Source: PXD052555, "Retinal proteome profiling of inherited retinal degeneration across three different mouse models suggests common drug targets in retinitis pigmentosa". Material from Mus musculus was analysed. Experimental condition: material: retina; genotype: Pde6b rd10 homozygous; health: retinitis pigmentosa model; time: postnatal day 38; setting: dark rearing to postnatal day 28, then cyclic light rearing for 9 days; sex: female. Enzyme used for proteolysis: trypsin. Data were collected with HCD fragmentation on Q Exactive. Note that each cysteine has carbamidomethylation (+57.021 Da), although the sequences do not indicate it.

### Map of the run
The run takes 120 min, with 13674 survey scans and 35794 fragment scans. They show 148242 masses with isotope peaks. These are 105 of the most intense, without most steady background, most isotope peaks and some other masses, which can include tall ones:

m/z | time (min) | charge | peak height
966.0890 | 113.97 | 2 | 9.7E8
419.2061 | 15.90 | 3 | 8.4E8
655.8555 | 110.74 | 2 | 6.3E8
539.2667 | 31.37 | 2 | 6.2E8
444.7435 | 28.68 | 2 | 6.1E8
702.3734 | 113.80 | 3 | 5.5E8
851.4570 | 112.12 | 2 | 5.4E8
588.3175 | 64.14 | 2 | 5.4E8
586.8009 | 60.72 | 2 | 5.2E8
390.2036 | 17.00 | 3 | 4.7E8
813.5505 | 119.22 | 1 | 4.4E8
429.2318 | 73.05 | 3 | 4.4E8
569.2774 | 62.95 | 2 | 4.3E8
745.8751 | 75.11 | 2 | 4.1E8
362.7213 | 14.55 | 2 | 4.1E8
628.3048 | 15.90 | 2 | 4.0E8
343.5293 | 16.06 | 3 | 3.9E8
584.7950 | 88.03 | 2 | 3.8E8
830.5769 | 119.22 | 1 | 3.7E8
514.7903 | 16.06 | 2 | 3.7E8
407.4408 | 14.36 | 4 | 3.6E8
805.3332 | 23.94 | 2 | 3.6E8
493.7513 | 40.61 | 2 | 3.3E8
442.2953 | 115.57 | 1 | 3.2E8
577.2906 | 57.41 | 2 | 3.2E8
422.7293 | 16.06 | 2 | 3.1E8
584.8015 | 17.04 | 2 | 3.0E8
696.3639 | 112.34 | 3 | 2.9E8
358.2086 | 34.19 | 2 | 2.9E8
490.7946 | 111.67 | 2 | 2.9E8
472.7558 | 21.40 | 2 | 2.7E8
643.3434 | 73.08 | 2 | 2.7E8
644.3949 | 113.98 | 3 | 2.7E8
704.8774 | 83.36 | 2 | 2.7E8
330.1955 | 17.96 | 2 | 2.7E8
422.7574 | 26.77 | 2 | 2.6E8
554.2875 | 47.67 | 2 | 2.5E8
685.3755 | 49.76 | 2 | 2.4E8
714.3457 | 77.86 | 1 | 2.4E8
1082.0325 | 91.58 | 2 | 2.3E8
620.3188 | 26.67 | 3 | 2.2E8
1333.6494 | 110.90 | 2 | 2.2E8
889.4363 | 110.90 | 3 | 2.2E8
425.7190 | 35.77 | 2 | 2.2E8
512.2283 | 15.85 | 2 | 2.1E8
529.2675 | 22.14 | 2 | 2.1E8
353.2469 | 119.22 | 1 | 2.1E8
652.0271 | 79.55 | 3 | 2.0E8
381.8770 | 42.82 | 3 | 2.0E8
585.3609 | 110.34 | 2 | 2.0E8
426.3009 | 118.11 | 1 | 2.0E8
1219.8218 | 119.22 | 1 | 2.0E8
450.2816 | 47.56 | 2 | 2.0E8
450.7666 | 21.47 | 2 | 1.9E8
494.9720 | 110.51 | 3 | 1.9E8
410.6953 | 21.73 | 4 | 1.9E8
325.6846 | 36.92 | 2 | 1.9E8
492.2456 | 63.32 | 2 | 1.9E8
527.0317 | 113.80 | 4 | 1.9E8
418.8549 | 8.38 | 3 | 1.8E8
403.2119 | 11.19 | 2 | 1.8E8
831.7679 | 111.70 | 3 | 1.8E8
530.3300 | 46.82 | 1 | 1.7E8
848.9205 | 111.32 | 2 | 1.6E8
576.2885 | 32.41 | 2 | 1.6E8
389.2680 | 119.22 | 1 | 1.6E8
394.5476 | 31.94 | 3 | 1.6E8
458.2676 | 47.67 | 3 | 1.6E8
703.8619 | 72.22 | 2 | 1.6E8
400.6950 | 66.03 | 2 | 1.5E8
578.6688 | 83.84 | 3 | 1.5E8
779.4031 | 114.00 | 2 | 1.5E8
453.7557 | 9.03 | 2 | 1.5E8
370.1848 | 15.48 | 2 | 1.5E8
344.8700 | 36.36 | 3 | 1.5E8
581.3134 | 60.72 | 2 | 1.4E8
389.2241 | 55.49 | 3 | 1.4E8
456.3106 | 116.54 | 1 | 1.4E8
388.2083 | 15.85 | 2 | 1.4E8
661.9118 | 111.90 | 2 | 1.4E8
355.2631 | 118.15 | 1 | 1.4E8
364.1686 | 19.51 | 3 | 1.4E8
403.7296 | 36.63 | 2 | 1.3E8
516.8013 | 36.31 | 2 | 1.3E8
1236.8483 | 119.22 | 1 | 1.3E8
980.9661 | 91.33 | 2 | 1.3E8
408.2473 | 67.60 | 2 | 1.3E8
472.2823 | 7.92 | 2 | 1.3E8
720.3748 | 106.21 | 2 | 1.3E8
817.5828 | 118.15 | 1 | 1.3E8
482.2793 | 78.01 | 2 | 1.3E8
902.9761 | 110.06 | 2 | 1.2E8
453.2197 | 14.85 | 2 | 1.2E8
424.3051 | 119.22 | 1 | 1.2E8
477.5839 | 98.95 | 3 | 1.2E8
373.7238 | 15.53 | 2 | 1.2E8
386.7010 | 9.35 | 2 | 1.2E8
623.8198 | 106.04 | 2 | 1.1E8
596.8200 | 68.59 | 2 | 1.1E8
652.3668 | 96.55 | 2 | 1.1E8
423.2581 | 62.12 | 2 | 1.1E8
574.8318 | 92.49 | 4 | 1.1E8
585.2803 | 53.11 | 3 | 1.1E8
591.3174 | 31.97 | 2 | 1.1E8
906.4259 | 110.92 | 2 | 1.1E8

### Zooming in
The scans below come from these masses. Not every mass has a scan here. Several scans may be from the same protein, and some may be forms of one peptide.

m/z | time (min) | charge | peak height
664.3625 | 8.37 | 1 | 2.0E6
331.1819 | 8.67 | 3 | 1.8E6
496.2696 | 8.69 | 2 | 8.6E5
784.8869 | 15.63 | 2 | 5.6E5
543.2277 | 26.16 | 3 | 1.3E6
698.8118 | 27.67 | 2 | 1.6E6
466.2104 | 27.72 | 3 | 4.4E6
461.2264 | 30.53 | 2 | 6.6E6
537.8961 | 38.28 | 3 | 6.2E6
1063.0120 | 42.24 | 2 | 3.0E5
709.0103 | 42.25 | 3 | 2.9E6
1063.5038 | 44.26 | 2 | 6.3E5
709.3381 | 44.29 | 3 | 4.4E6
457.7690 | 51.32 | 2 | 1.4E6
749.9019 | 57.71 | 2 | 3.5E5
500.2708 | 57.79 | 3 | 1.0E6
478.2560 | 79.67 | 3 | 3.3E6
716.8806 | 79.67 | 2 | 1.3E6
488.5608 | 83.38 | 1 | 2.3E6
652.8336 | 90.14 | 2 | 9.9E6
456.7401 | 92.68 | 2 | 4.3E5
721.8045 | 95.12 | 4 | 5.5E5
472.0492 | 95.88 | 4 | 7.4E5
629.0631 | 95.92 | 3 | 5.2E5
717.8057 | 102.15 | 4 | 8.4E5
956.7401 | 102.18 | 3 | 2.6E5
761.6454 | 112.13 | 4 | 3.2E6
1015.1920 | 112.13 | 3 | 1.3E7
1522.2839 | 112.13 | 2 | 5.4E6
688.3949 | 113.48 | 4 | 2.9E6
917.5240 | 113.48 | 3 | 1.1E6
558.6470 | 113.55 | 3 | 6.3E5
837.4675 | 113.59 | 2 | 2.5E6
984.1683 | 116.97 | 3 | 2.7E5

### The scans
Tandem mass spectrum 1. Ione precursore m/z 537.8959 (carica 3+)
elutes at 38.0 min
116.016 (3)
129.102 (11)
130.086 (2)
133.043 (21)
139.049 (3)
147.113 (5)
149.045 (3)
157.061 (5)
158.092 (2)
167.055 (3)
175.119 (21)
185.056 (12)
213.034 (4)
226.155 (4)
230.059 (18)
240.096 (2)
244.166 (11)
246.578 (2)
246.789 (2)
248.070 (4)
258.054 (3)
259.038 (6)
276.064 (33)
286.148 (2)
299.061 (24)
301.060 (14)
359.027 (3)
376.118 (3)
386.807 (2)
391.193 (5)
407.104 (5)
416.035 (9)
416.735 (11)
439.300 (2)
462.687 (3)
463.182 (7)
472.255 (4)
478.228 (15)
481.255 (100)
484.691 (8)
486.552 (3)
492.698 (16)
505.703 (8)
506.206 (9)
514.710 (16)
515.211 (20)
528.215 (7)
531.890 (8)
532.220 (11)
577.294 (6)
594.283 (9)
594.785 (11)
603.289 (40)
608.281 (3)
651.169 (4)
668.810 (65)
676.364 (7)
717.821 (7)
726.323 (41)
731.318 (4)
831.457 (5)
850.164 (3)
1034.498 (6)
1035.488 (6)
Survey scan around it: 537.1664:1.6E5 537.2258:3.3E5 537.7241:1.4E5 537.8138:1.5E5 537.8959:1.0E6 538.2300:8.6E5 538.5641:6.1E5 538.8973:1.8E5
What each peak is: a1+ (133.043); y1-NH3+ (158.092); y1+ (175.119); a2+ (248.070); b2-H2O+ (258.054); b2+ (276.064); y2-H2O+ (286.148); int DME (376.118); y3+ (391.193); b3+ (407.104); y7++ (416.735); y8-H2O++ (472.255); y4+ (478.228); y8++ (481.255); parent-H2O+++ (531.890); parent-NH3+++ (532.220); y5+ (577.294); y10-H2O++ (594.283); y10-H2O++ M+1 (594.785); y10++ (603.289); b5+ (651.169); y11++ (668.810); y6+ (676.364); y12++ (726.323)
Interpretation: CDMEDERVVSSER [99%]

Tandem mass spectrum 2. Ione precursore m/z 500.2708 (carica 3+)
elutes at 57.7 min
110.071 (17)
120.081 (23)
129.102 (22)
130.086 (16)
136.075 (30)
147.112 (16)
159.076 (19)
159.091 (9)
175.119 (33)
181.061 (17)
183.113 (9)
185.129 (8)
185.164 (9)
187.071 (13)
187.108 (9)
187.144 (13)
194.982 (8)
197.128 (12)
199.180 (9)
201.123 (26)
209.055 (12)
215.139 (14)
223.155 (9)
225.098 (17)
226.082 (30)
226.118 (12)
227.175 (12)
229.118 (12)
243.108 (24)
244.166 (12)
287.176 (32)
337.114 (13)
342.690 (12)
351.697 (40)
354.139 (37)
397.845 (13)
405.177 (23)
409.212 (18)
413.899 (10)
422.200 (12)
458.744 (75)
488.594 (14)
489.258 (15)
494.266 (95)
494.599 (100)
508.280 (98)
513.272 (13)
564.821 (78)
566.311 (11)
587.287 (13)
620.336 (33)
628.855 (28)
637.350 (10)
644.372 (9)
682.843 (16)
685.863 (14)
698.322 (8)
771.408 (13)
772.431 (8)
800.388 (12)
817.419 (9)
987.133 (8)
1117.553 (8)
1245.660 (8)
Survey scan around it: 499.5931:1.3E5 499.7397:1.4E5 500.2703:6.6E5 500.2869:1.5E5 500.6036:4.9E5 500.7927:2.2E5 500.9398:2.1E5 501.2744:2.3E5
What each peak is: y1+ (175.119); b2-H2O+ (225.098); b2-NH3+ (226.082); b2+ (243.108); y4++ (287.176); y5-H2O++ (342.690); y5++ (351.697); b3-NH3+ (354.139); y6++ (409.212); y7++ (458.744); parent-H2O+++ (494.266); parent-NH3+++ (494.599); y8++ (508.280); y9++ (564.821); y10-NH3++ (620.336); y10++ (628.855); y6-NH3+ (800.388); y6+ (817.419)
Interpretation: QNQIVVDEIRER [99%]

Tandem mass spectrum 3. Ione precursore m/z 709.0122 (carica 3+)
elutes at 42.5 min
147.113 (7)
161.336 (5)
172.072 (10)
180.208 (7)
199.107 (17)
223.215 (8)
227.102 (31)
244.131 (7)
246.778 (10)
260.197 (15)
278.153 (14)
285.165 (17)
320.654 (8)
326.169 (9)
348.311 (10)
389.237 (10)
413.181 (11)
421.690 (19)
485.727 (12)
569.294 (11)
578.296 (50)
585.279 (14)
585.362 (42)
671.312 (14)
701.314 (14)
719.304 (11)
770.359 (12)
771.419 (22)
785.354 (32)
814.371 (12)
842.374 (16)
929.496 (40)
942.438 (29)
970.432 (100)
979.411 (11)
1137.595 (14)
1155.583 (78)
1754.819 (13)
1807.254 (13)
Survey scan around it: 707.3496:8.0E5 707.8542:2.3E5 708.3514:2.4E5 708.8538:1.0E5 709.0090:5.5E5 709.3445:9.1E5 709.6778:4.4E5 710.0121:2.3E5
What each peak is: y1+ (147.113); int NG (172.072); int PE-CO (199.107); int PE (227.102); y2+ (260.197); b3+ (285.165); int EPV (326.169); y3+ (389.237); b9-NH3++ (413.181); b9++ (421.690); b10++ (485.727); y11-H2O++ (569.294); y11++ (578.296); y5+ (585.362); b7+ (671.312); y7+ (771.419); b8+ (785.354); b9+ (842.374); y9+ (929.496); a10+ (942.438); b10+ (970.432); y11-H2O+ (1137.595); y11+ (1155.583)
Interpretation: GARPSDSNGQPEGTGEPVELK [99%]

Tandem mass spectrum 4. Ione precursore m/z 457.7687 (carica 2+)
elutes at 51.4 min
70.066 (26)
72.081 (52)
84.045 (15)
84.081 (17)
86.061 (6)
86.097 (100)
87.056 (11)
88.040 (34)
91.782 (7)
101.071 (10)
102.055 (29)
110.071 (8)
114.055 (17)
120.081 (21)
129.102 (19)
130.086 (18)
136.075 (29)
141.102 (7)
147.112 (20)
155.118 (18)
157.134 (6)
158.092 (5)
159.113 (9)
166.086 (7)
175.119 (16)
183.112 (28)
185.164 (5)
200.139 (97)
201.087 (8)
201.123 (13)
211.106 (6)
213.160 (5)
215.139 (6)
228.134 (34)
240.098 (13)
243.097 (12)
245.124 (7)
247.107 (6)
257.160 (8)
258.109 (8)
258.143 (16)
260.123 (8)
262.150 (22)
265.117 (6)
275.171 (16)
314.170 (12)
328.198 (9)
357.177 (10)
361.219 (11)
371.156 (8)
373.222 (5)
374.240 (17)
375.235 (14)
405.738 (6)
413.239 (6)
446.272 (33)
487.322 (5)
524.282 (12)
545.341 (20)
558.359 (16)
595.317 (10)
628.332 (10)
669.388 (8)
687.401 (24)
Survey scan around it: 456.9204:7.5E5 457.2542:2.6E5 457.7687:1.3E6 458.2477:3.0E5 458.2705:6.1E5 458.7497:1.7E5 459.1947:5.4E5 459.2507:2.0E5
What each peak is: Imm-V (72.081); Imm-E-H2O (84.045); Imm-K-NH3 (84.081); Imm-L/I (86.097); a1+ (87.056); Imm-Q (101.071); Imm-E (102.055); y1-H2O+ (129.102); y1-NH3+ (130.086); y1+ (147.112); int IV-CO (185.164); a2+ (200.139); int EA (201.087); b2-NH3+ (211.106); int IV (213.160); b2+ (228.134); y2-H2O+ (257.160); y2-NH3+ (258.143); y2+ (275.171); int LEA (314.170); b3+ (357.177); y3+ (374.240); int EAIV (413.239); y4+ (487.322); y5+ (558.359); y6-H2O+ (669.388); y6+ (687.401)
Interpretation: NLEAIVQK [99%]

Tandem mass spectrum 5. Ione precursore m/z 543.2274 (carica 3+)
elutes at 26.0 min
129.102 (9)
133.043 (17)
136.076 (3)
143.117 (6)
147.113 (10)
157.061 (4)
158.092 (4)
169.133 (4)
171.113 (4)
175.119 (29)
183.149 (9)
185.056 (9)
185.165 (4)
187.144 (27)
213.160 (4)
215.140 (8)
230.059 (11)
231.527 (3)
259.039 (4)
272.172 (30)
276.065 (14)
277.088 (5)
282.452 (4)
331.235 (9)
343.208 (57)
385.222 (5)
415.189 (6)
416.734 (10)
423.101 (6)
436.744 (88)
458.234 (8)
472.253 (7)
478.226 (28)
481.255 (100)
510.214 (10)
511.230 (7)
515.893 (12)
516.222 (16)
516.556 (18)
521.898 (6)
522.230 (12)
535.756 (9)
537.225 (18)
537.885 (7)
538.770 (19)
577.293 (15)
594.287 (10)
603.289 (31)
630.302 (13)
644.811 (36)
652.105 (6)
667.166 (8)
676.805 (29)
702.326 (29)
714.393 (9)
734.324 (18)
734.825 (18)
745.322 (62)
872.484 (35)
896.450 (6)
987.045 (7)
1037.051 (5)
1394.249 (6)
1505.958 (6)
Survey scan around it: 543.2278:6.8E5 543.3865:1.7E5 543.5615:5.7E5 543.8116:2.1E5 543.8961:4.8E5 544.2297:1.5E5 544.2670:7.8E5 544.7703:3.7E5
Against scan 1, the neutral mass is about 15.99 Da heavier. The peaks in common include scan 1's b2+, y1+, y4+, y5+, y7++, y8++ and y10++. Moved by the same mass, divided by the ion's charge: that scan's b3+ to 423.101, b5+ to 667.166, y11++ to 676.805, y12++ to 734.324.
What each peak is: a1+ (133.043); y1-NH3+ (158.092); y1+ (175.119); b2+ (276.065); y7++ (416.734); b3+ (423.101); y8-H2O++ (472.253); y4+ (478.226); y8++ (481.255); parent-CH4SO+++ (521.898); parent-H2O+++ (537.225); y9++ (538.770); y5+ (577.293); y10-H2O++ (594.287); y10++ (603.289); y11-CH4SO++ (644.811); b5+ (667.166); y11++ (676.805); y12-CH4SO++ (702.326); y12++ (734.324); y12++ M+1 (734.825)
Interpretation: CDM[+15.9949]EDERVVSSER [99%]

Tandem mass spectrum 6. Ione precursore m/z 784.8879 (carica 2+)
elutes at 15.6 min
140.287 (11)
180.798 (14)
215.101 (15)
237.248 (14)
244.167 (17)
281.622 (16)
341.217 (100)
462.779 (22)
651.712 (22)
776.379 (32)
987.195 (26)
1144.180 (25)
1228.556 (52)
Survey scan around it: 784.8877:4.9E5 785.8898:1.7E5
What each peak is: y2+ (244.167); y3+ (341.217); parent-NH3++ (776.379); b14+ (1228.556)
Interpretation: SRSPGTPAGEGSGSPPK [60%]

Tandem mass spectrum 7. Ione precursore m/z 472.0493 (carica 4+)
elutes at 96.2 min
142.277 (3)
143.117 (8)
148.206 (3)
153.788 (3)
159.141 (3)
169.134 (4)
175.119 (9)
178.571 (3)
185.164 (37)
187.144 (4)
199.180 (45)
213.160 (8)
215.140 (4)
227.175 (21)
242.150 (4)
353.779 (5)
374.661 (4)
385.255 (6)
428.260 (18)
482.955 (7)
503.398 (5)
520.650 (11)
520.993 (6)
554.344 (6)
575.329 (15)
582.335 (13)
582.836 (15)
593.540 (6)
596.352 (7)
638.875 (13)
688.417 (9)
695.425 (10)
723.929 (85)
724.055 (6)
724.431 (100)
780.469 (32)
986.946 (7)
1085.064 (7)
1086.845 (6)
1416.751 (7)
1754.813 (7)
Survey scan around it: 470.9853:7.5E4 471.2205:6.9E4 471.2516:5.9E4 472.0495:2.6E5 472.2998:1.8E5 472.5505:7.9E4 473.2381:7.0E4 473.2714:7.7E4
What each peak is: y1+ (175.119); int IV-CO (185.164); a2+ (199.180); int IV (213.160); b2+ (227.175); y6+++ (242.150); y3+ (385.255); y13+++ (482.955); y14+++ (520.650); y10++ (582.335); y10++ M+1 (582.836); y5+ (596.352); y11++ (638.875); y12++ (695.425); y13++ (723.929); y13++ M+1 (724.431); y14++ (780.469)
Interpretation: IIVLGLLPRGEKPNPLR [99%]

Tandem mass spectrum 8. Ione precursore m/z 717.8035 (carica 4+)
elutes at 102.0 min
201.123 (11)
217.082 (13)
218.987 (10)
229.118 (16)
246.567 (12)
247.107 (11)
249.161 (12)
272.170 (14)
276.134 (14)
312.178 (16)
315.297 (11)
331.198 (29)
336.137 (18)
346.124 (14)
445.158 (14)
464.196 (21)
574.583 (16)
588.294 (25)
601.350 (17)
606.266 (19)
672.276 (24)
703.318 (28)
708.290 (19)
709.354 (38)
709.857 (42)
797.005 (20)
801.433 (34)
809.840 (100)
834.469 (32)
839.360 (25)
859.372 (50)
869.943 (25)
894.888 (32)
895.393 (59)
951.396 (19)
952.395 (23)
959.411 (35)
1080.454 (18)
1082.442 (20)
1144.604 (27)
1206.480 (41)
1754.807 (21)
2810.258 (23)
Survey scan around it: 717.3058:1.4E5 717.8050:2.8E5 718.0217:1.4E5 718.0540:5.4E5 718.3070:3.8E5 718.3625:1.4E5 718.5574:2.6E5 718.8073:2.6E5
What each peak is: int DL-CO (201.123); int TD (217.082); int DL (229.118); int FQ (276.134); y2+ (312.178); b3+ (336.137); int TDE (346.124); int DEEA (445.158); b4+ (464.196); y4+ (588.294); b6+ (606.266); y10++ (672.276); y5+ (703.318); y13++ (809.840); y14++ (859.372); y15++ (894.888); y15++ M+1 (895.393); b9+ (951.396); b9+ M+1 (952.395); y16++ (959.411); y9+ (1206.480)
Interpretation: MGFQAATDEEAVGFAHCDDLDFEHR [99%]

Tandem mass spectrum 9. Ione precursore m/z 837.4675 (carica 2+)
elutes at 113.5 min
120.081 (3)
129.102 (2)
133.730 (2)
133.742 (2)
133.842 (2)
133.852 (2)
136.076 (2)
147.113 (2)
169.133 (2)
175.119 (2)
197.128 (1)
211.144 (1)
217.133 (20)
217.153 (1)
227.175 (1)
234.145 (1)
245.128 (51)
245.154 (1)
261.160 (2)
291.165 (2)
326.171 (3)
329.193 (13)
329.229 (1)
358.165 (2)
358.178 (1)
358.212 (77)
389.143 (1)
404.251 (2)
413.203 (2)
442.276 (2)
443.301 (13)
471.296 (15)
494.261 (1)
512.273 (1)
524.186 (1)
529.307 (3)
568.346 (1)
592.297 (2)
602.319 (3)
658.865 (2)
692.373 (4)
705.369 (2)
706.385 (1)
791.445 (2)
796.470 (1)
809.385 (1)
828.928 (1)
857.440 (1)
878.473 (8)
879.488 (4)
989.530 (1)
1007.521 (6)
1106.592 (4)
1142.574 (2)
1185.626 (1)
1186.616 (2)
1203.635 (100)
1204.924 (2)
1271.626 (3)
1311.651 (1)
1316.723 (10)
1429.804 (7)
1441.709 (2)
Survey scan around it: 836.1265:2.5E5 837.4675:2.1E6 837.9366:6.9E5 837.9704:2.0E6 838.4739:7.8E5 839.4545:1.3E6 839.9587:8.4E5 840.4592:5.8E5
What each peak is: Imm-F (120.081); Imm-Y (136.076); int PV-CO (169.133); y1+ (175.119); int PV (197.128); int LP (211.144); a2+ (217.133); int LL (227.175); b2+ (245.128); int FL (261.160); int PVE (326.171); y3+ (329.193); b3+ (358.212); int PVES (413.203); y4+ (442.276); a4+ (443.301); b4+ (471.296); int PVESV (512.273); y5+ (529.307); b5+ (568.346); y11++ (602.319); y12++ (658.865); y6+ (692.373); y7+ (791.445); b7+ (796.470); y8+ (878.473); y9+ (1007.521); y10+ (1106.592); y11-H2O+ (1185.626); y11-NH3+ (1186.616); y11+ (1203.635); y12+ (1316.723); y13+ (1429.804)
Interpretation: PFLLPVESVYSIPGR [99%]

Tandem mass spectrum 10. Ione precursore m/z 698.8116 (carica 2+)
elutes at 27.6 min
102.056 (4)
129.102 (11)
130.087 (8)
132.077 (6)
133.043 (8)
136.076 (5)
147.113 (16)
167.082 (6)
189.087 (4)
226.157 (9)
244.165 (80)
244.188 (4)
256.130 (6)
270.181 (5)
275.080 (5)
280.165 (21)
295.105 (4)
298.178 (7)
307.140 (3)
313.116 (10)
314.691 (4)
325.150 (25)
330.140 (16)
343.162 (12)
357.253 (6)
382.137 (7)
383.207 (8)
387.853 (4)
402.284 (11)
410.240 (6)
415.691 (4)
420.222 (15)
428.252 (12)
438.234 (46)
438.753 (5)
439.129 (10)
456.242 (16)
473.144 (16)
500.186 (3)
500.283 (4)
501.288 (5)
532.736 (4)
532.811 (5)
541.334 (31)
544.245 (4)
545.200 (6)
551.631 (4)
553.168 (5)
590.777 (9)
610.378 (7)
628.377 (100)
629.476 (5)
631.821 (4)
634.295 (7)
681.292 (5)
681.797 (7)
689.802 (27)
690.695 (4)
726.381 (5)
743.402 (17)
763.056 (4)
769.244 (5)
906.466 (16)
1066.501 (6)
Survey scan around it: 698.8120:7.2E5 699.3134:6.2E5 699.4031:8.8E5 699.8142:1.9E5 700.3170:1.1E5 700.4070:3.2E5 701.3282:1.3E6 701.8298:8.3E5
What each peak is: a1+ (102.056); y1-H2O+ (129.102); y1-NH3+ (130.087); Imm-C(cam) (133.043); Imm-Y (136.076); y1+ (147.113); a2+ (189.087); b3-H2O+ (313.116); y5++ (314.691); y3+ (402.284); int CYD (439.129); b4-H2O+ (473.144); int NCYD (553.168); y9++ (590.777); y5-H2O+ (610.378); y5+ (628.377); y10++ (634.295); parent-H2O++ (689.802); y6-NH3+ (726.381); y6+ (743.402); b6+ (769.244); y7+ (906.466); y8+ (1066.501)
Interpretation: ESNCYDPERVK [99%]

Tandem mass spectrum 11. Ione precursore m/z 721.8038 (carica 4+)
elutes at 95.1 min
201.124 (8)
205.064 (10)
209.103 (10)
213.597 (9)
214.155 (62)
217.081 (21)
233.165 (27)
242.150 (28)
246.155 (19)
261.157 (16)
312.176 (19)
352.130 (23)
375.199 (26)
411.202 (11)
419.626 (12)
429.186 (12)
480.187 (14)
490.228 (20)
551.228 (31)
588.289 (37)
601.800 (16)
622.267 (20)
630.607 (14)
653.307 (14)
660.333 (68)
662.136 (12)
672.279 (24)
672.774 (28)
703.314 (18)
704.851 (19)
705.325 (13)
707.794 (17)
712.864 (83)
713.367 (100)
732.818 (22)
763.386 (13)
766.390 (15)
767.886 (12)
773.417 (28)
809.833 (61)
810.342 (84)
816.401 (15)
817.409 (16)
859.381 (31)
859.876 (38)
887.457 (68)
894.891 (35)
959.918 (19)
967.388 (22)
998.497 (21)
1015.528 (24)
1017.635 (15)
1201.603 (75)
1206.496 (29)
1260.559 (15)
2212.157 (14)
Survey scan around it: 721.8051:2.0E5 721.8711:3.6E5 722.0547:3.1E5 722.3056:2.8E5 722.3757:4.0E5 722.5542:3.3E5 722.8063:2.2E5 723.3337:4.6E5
Relative to scan 8, this peptide measures about 16.00 Da heavier. The peaks in common include that scan's y2+, y4+, y5+, y9+, y10++, y13++, y14++ and y15++. Shifted by that mass: scan 8's b3+ to 352.130, b4+ to 480.187, b6+ to 622.267, b9+ to 967.388.
What each peak is: b2+ (205.064); y2+ (312.176); b3+ (352.130); b4+ (480.187); b5+ (551.228); y4+ (588.289); b6+ (622.267); y10++ (672.279); y5+ (703.314); y11++ (707.794); y13++ (809.833); y13++ M+1 (810.342); y6+ (816.401); y14++ (859.381); y14++ M+1 (859.876); y15++ (894.891); b9+ (967.388); y9+ (1206.496)
Interpretation: M[+15.9949]GFQAATDEEAVGFAHCDDLDFEHR [99%]

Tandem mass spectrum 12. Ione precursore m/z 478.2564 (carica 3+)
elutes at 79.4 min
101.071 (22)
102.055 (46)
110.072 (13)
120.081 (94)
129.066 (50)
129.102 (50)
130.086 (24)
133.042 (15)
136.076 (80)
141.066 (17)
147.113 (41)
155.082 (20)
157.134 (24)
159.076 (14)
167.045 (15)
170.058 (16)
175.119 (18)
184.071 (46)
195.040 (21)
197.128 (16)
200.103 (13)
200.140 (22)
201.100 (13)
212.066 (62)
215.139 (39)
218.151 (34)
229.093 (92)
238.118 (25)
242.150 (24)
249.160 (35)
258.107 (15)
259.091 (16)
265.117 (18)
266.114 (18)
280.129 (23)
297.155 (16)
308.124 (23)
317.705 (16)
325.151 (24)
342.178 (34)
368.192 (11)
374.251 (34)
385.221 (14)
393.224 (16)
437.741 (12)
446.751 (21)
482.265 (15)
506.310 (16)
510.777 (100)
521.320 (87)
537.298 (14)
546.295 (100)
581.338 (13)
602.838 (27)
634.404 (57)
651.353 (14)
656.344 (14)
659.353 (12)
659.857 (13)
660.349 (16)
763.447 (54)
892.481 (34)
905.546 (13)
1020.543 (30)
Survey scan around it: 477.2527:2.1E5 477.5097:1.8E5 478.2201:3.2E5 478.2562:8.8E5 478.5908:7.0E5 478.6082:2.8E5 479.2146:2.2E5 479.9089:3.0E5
What each peak is: int AG-CO (101.071); Imm-E (102.055); Imm-F (120.081); int AG (129.066); y1-H2O+ (129.102); y1-NH3+ (130.086); y1+ (147.113); int AGA (200.103); a2+ (201.100); b2-NH3+ (212.066); b2+ (229.093); int LAG (242.150); int GAE (258.107); int EE (259.091); y5++ (317.705); b3-NH3+ (325.151); b3+ (342.178); y3+ (374.251); y7-H2O++ (437.741); y7++ (446.751); y8++ (482.265); y9++ (510.777); y4+ (521.320); y10++ (546.295); y11++ (602.838); y5+ (634.404); y12++ (659.857); y6+ (763.447); y7+ (892.481); y9+ (1020.543)
Interpretation: NNLAGAEELFARK [99%]

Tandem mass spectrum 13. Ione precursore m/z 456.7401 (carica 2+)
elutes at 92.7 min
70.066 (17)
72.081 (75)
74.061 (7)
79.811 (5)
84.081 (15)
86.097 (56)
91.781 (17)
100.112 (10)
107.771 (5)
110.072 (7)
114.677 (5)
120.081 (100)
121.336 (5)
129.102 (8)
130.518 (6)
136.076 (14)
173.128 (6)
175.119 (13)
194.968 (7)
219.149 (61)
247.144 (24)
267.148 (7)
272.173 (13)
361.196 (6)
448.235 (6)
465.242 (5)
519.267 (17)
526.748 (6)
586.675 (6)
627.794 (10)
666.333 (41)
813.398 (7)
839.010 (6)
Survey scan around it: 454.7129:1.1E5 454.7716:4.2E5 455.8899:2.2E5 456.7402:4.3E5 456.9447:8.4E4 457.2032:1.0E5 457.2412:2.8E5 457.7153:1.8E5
What each peak is: Imm-V (72.081); Imm-F (120.081); y1+ (175.119); a2+ (219.149); b2+ (247.144); y2+ (361.196); y3+ (448.235); b4+ (465.242); y4+ (519.267); y5+ (666.333); y6+ (813.398)
Interpretation: VFFASWR [99%]

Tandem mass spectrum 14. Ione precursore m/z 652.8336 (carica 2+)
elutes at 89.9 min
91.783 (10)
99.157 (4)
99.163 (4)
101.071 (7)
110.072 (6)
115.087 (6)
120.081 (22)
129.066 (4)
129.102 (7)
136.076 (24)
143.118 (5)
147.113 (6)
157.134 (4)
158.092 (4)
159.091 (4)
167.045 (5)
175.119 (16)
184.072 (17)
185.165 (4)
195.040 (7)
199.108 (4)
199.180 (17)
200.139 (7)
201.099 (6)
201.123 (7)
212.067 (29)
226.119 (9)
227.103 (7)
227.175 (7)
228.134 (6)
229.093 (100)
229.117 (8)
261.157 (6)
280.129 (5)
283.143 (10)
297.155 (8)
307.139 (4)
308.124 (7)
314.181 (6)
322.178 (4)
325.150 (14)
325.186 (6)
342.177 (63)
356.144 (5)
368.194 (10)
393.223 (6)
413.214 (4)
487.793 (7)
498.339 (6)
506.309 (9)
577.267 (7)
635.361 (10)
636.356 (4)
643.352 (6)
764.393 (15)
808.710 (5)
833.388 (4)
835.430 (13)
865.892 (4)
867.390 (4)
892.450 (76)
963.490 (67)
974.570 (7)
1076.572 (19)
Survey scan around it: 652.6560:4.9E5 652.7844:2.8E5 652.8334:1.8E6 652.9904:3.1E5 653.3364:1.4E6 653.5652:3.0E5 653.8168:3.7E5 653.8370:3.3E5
Against scan 12, the neutral mass is about 128.09 Da lighter. The peaks in common include scan 12's b2+ and b3+. Moved by the same mass: that scan's y4+ to 393.223 (y3+ here), y5+ to 506.309 (y4+ here), y7+ to 764.393 (y6+ here), y9+ to 892.450 (y8+ here).
What each peak is: int AG-CO (101.071); Imm-F (120.081); int AG (129.066); y1-NH3+ (158.092); y1+ (175.119); int NL-CO (200.139); a2+ (201.099); b2-NH3+ (212.067); int NL (228.134); b2+ (229.093); a3+ (314.181); b3-NH3+ (325.150); b3+ (342.177); y3+ (393.223); b4+ (413.214); y4+ (506.309); y6+ (764.393); y7+ (835.430); y8+ (892.450); y9+ (963.490); y10+ (1076.572)
Interpretation: NNLAGAEELFAR [99%]

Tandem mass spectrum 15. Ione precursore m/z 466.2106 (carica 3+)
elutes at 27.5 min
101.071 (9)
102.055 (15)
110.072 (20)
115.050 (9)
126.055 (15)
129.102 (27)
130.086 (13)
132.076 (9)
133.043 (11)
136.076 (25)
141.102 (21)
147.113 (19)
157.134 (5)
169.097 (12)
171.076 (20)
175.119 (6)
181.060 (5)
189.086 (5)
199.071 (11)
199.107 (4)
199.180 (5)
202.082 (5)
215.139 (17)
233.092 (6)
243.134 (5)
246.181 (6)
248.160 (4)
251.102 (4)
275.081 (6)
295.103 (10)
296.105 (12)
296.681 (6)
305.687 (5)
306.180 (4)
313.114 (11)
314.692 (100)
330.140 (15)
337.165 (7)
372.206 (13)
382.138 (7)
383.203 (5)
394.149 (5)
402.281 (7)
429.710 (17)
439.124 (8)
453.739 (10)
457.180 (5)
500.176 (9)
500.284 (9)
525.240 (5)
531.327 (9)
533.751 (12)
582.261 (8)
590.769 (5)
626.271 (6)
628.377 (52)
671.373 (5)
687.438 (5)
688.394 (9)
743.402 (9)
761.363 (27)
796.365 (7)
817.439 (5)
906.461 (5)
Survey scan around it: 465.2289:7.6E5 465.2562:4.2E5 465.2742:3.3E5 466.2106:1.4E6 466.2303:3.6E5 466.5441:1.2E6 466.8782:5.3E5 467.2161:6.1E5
Same neutral mass as scan 10, in a different charge state and at about the same time. The peaks in common include that scan's y1+, y3+, y5+, y5++, y6+, y7+ and y9++.
What each peak is: a1+ (102.055); y1-H2O+ (129.102); y1-NH3+ (130.086); Imm-C(cam) (133.043); Imm-Y (136.076); y1+ (147.113); a2+ (189.086); b2-H2O+ (199.071); int SN (202.082); y2+ (246.181); int NC (275.081); y5-H2O++ (305.687); y5-NH3++ (306.180); b3-H2O+ (313.114); y5++ (314.692); y6++ (372.206); int PER (383.203); y3+ (402.281); int CYD (439.124); y7++ (453.739); y8-NH3++ (525.240); y4+ (531.327); y8++ (533.751); y9-NH3++ (582.261); y9++ (590.769); y5+ (628.377); y6+ (743.402); y7+ (906.461)
Interpretation: ESNCYDPERVK [99%]

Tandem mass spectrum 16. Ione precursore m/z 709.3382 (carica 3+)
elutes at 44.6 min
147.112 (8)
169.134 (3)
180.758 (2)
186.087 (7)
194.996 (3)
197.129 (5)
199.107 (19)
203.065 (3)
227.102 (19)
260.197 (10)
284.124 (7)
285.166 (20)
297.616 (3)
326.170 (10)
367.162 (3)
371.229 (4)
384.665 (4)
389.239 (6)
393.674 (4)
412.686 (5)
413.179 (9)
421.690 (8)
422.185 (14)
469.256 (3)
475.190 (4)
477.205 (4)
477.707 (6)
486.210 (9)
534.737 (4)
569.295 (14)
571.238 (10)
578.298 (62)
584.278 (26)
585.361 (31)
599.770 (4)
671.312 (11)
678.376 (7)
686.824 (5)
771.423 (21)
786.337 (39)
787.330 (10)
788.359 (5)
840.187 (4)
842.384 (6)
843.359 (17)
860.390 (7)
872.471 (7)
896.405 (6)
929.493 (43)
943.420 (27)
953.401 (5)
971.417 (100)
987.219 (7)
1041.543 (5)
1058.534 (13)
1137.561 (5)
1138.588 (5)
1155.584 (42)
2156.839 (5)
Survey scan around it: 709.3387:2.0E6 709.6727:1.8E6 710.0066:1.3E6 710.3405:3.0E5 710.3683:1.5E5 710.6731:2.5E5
Compared with scan 3, the neutral mass is about 0.98 Da heavier. Recurring here: scan 3's y1+, y2+, y3+, y5+, y7+, y9+, y11+ and y11++. Moved by the same mass, divided by the ion's charge: that scan's b8+ to 786.337, b9+ to 843.359, b9++ to 422.185, b10+ to 971.417, b10++ to 486.210.
What each peak is: y1+ (147.112); int PV-CO (169.134); int GQ (186.087); int PV (197.129); int PE-CO (199.107); int SD (203.065); int PE (227.102); y2+ (260.197); int PEG (284.124); b3+ (285.166); int EPV (326.170); y3-H2O+ (371.229); b8-H2O++ (384.665); y3+ (389.239); b8++ (393.674); b9-H2O++ (413.179); b9++ (422.185); b5+ (469.256); b10-H2O++ (477.205); b10++ (486.210); b11++ (534.737); y11-H2O++ (569.295); int PEGTGE (571.238); y11++ (578.298); b6+ (584.278); y5+ (585.361); b7+ (671.312); y7+ (771.423); b8+ (786.337); b9+ (843.359); y8+ (872.471); y9+ (929.493); a10+ (943.420); b10-H2O+ (953.401); b10+ (971.417); y10+ (1058.534); y11+ (1155.584)
Interpretation: GARPSDSN[+0.9840]GQPEGTGEPVELK [99%]

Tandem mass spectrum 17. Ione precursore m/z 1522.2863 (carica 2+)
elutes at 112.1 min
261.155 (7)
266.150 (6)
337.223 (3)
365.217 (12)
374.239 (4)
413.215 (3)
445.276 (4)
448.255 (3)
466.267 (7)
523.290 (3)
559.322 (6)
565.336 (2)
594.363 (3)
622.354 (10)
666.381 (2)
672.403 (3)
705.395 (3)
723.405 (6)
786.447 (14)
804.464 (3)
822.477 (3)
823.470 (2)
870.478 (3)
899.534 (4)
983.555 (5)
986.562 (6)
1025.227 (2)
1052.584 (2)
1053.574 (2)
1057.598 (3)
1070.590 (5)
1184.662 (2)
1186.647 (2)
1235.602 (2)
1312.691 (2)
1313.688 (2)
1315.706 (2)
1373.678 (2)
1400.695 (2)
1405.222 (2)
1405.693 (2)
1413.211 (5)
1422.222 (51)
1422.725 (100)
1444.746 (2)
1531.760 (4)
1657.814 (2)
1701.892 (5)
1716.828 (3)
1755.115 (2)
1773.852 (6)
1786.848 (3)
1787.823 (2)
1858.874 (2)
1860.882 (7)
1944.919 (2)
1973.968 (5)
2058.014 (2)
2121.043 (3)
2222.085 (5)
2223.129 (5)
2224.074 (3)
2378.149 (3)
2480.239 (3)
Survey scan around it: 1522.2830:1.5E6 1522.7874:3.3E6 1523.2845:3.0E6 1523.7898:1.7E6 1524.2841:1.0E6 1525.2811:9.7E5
What each peak is: y2+ (261.155); int PPA (266.150); int VPPA (365.217); y3+ (374.239); int NLNA (413.215); y4+ (445.276); b5-H2O+ (448.255); b5+ (466.267); int PPAVTG (523.290); y5+ (559.322); b6+ (565.336); b7+ (666.381); y6+ (672.403); b8-H2O+ (705.395); b8+ (723.405); y7+ (786.447); b9-H2O+ (804.464); b9+ (822.477); y8+ (899.534); y9+ (986.562); b11-H2O+ (1052.584); y10+ (1057.598); b11+ (1070.590); y11+ (1186.647); y12+ (1315.706); y27++ (1373.678); y28-H2O++ (1413.211); y28++ (1422.222); y28++ M+1 (1422.725); y13+ (1444.746); y14+ (1531.760); y16+ (1716.828); y17+ (1773.852); y18+ (1860.882); y19+ (1973.968); b21+ (2058.014); y20+ (2121.043); y21+ (2222.085); y23+ (2378.149)
Interpretation: TVPPAVTGVTFLSGGQSEEEASINLNAINK [99%]

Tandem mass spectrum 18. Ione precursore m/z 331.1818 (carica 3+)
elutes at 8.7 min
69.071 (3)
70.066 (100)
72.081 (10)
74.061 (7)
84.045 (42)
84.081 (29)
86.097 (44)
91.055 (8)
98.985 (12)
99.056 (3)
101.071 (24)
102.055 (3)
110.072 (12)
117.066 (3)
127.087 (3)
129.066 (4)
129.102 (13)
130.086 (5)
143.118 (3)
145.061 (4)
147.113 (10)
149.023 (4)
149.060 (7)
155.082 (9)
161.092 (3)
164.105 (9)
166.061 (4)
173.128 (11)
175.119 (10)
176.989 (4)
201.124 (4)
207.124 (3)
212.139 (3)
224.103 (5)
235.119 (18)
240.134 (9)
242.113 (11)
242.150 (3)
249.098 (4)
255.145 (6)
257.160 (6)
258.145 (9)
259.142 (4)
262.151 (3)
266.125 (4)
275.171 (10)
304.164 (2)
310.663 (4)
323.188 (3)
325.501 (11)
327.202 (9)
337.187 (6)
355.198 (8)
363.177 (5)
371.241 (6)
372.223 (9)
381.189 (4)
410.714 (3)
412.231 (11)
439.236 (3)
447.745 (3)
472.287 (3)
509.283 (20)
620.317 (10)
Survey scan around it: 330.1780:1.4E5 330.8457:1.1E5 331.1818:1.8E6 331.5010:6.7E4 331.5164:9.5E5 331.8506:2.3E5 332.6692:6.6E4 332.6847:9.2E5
What each peak is: Imm-P (70.066); y1++ (74.061); Imm-Q-NH3 (84.045); Imm-K-NH3 (84.081); Imm-L/I (86.097); Imm-Q (101.071); Imm-H (110.072); int GS-CO (117.066); a2+ (127.087); y1-H2O+ (129.102); y1-NH3+ (130.086); int GS (145.061); y1+ (147.113); b2+ (155.082); int SI-CO (173.128); int SI (201.124); int PH-CO (207.124); b3-H2O+ (224.103); int PH (235.119); b3+ (242.113); int IQ (242.150); y4++ (255.145); y2-H2O+ (257.160); y2-NH3+ (258.145); int HQ (266.125); y2+ (275.171); y5-NH3++ (310.663); a4+ (327.202); b4-H2O+ (337.187); b4+ (355.198); int QPH (363.177); y7-NH3++ (410.714); y3+ (412.231); y8-NH3++ (439.236); y8++ (447.745); y4+ (509.283); y5-NH3+ (620.317)
Interpretation: PGSIQPHQK [99%]

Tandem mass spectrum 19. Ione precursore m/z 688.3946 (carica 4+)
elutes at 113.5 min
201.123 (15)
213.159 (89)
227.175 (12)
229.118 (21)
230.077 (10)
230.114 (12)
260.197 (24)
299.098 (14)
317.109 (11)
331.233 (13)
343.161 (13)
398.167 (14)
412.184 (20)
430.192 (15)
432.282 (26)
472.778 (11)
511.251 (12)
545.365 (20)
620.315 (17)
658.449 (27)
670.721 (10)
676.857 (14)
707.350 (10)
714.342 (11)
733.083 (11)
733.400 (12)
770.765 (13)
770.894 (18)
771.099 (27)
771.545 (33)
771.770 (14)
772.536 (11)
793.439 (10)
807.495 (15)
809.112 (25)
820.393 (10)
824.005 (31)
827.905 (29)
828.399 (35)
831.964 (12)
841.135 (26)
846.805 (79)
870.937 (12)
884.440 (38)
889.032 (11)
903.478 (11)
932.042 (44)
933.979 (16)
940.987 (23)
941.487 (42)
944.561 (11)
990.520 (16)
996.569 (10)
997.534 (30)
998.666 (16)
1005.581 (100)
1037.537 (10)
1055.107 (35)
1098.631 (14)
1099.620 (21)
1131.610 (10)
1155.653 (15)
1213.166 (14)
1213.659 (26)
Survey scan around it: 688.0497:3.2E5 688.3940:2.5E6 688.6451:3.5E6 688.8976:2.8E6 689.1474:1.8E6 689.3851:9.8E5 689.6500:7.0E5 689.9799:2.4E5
What each peak is: int LD-CO (201.123); b2+ (213.159); int LL (227.175); int LD (229.118); int DN (230.077); y2+ (260.197); int DNS-H2O (299.098); int DNS (317.109); y3+ (331.233); int LDN (343.161); int LDNS (430.192); y4+ (432.282); y5+ (545.365); y6+ (658.449); y17+++ (670.721); y20+++ (770.765); y20+++ M+1 (771.099); y7+ (771.545); y21+++ (809.112); y14++ (824.005); y22+++ (846.805); y16++ (932.042); b16++ (933.979); b17++ (990.520); y17-H2O++ (996.569); y9+ (998.666); y17++ (1005.581); y18++ (1055.107); y19++ (1098.631); y20++ (1155.653); y21++ (1213.166); y21++ M+1 (1213.659)
Interpretation: IVLDNSVFSEHRNLQNLLILTAIK [99%]

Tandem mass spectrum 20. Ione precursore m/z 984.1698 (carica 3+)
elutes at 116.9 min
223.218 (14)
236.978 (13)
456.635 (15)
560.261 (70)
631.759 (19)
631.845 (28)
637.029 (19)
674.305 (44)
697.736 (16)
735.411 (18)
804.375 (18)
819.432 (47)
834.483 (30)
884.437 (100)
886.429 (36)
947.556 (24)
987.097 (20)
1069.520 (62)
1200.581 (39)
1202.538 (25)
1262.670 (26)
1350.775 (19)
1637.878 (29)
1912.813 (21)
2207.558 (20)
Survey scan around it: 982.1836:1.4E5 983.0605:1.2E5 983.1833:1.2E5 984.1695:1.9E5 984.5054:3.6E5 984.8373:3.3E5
What each peak is: y4+ (560.261); b12++ (631.845); y5+ (674.305); b7+ (735.411); b15++ (819.432); b8+ (834.483); y7+ (884.437); b9+ (947.556); y9+ (1069.520); y10+ (1200.581); b12+ (1262.670); b15+ (1637.878)
Interpretation: PIDRGPVVLAEDFLDIMGQPINPQCR [90%]

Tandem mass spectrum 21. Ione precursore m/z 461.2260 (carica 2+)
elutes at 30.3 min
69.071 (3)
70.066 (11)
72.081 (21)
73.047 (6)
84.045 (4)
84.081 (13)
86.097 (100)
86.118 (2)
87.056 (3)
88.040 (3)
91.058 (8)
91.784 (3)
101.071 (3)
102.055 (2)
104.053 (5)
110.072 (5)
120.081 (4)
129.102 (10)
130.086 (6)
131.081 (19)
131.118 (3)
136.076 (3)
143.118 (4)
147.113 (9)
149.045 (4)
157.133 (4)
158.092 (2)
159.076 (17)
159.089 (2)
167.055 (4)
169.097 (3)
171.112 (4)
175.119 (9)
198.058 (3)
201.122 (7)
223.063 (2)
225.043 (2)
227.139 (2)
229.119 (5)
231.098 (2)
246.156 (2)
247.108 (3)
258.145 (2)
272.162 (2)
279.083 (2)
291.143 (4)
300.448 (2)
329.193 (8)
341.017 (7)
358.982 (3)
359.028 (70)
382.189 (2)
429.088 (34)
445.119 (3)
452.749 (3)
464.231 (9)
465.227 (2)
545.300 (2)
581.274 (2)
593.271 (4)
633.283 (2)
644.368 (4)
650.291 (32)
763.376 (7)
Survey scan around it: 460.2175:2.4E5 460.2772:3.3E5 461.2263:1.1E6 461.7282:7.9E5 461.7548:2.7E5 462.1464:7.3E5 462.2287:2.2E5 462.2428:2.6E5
What each peak is: Imm-E-H2O (84.045); Imm-L/I (86.097); Imm-E (102.055); Imm-M (104.053); a2+ (131.081); y1-NH3+ (158.092); b2+ (159.076); y1+ (175.119); b3+ (272.162); y7++ (382.189); y4+ (464.231); y5+ (593.271); y6+ (650.291); y7+ (763.376)
Interpretation: SAIGEGMTR [99%]

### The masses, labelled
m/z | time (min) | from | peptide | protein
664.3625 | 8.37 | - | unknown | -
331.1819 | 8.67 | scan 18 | PGSIQPHQK | Tufm
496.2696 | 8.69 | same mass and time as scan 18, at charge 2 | PGSIQPHQK | Tufm
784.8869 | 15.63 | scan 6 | SRSPGTPAGEGSGSPPK (uncertain) | Add1, if the peptide is right
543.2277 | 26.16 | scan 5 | CDM[+15.9949]EDERVVSSER | Rab3a
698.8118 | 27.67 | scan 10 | ESNCYDPERVK | Cltc
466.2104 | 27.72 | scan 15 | ESNCYDPERVK | Cltc
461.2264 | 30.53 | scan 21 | SAIGEGMTR | Atp6v1b2 (or a close relative)
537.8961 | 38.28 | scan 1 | CDMEDERVVSSER | Rab3a
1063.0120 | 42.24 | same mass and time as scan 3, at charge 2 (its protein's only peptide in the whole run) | GARPSDSNGQPEGTGEPVELK | Mip (rests on one peptide)
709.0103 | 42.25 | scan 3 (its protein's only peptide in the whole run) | GARPSDSNGQPEGTGEPVELK | Mip (rests on one peptide)
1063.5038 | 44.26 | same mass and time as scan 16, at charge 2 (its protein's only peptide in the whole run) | GARPSDSN[+0.9840]GQPEGTGEPVELK | Mip (rests on one peptide)
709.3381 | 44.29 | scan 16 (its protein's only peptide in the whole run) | GARPSDSN[+0.9840]GQPEGTGEPVELK | Mip (rests on one peptide)
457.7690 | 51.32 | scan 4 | NLEAIVQK | Me1
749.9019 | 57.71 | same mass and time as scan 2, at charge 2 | QNQIVVDEIRER | Mpo
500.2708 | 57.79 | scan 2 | QNQIVVDEIRER | Mpo
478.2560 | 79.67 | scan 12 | NNLAGAEELFARK | Cltc
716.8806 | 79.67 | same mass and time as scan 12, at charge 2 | NNLAGAEELFARK | Cltc
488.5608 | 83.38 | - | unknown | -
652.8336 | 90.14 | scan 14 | NNLAGAEELFAR | Cltc
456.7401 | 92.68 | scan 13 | VFFASWR | Mpo (or a close relative)
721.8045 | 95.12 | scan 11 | M[+15.9949]GFQAATDEEAVGFAHCDDLDFEHR | Slc32a1
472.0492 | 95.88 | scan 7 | IIVLGLLPRGEKPNPLR | Pafah1b2
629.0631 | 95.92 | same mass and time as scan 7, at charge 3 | IIVLGLLPRGEKPNPLR | Pafah1b2
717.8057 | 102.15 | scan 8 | MGFQAATDEEAVGFAHCDDLDFEHR | Slc32a1
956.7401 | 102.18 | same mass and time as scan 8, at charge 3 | MGFQAATDEEAVGFAHCDDLDFEHR | Slc32a1
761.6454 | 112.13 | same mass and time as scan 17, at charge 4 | TVPPAVTGVTFLSGGQSEEEASINLNAINK | Aldoa
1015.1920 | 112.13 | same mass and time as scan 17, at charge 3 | TVPPAVTGVTFLSGGQSEEEASINLNAINK | Aldoa
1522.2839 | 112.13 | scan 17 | TVPPAVTGVTFLSGGQSEEEASINLNAINK | Aldoa
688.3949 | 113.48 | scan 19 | IVLDNSVFSEHRNLQNLLILTAIK | Cltc
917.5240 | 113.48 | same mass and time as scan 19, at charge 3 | IVLDNSVFSEHRNLQNLLILTAIK | Cltc
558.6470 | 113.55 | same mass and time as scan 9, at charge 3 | PFLLPVESVYSIPGR | Tufm
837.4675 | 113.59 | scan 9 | PFLLPVESVYSIPGR | Tufm
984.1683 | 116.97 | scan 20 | PIDRGPVVLAEDFLDIMGQPINPQCR | Atp6v1b2

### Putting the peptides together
- Scans 2 and 13: 2 peptides of Myeloperoxidase (Mpo, P11247). These scans cover residues 504-510 and 534-545 of its 718 residues. 1 of the peptides could also come from a close relative.
- Scans 9 and 18: 2 peptides of Elongation factor Tu, mitochondrial (Tufm, Q8BFR5). These scans cover residues 257-271 and 343-351 of its 452 residues.
- Scans 10, 12, 14, 15 and 19: 4 peptides of Clathrin heavy chain 1 (Cltc, Q68FD5). These scans cover residues 355-367, 750-760 and 1011-1034 of its 1675 residues.
- Scans 20 and 21: 2 peptides of V-type proton ATPase subunit B, brain isoform (Atp6v1b2, P62814). These scans cover residues 138-163 and 404-412 of its 511 residues. 1 of the peptides could also come from a close relative.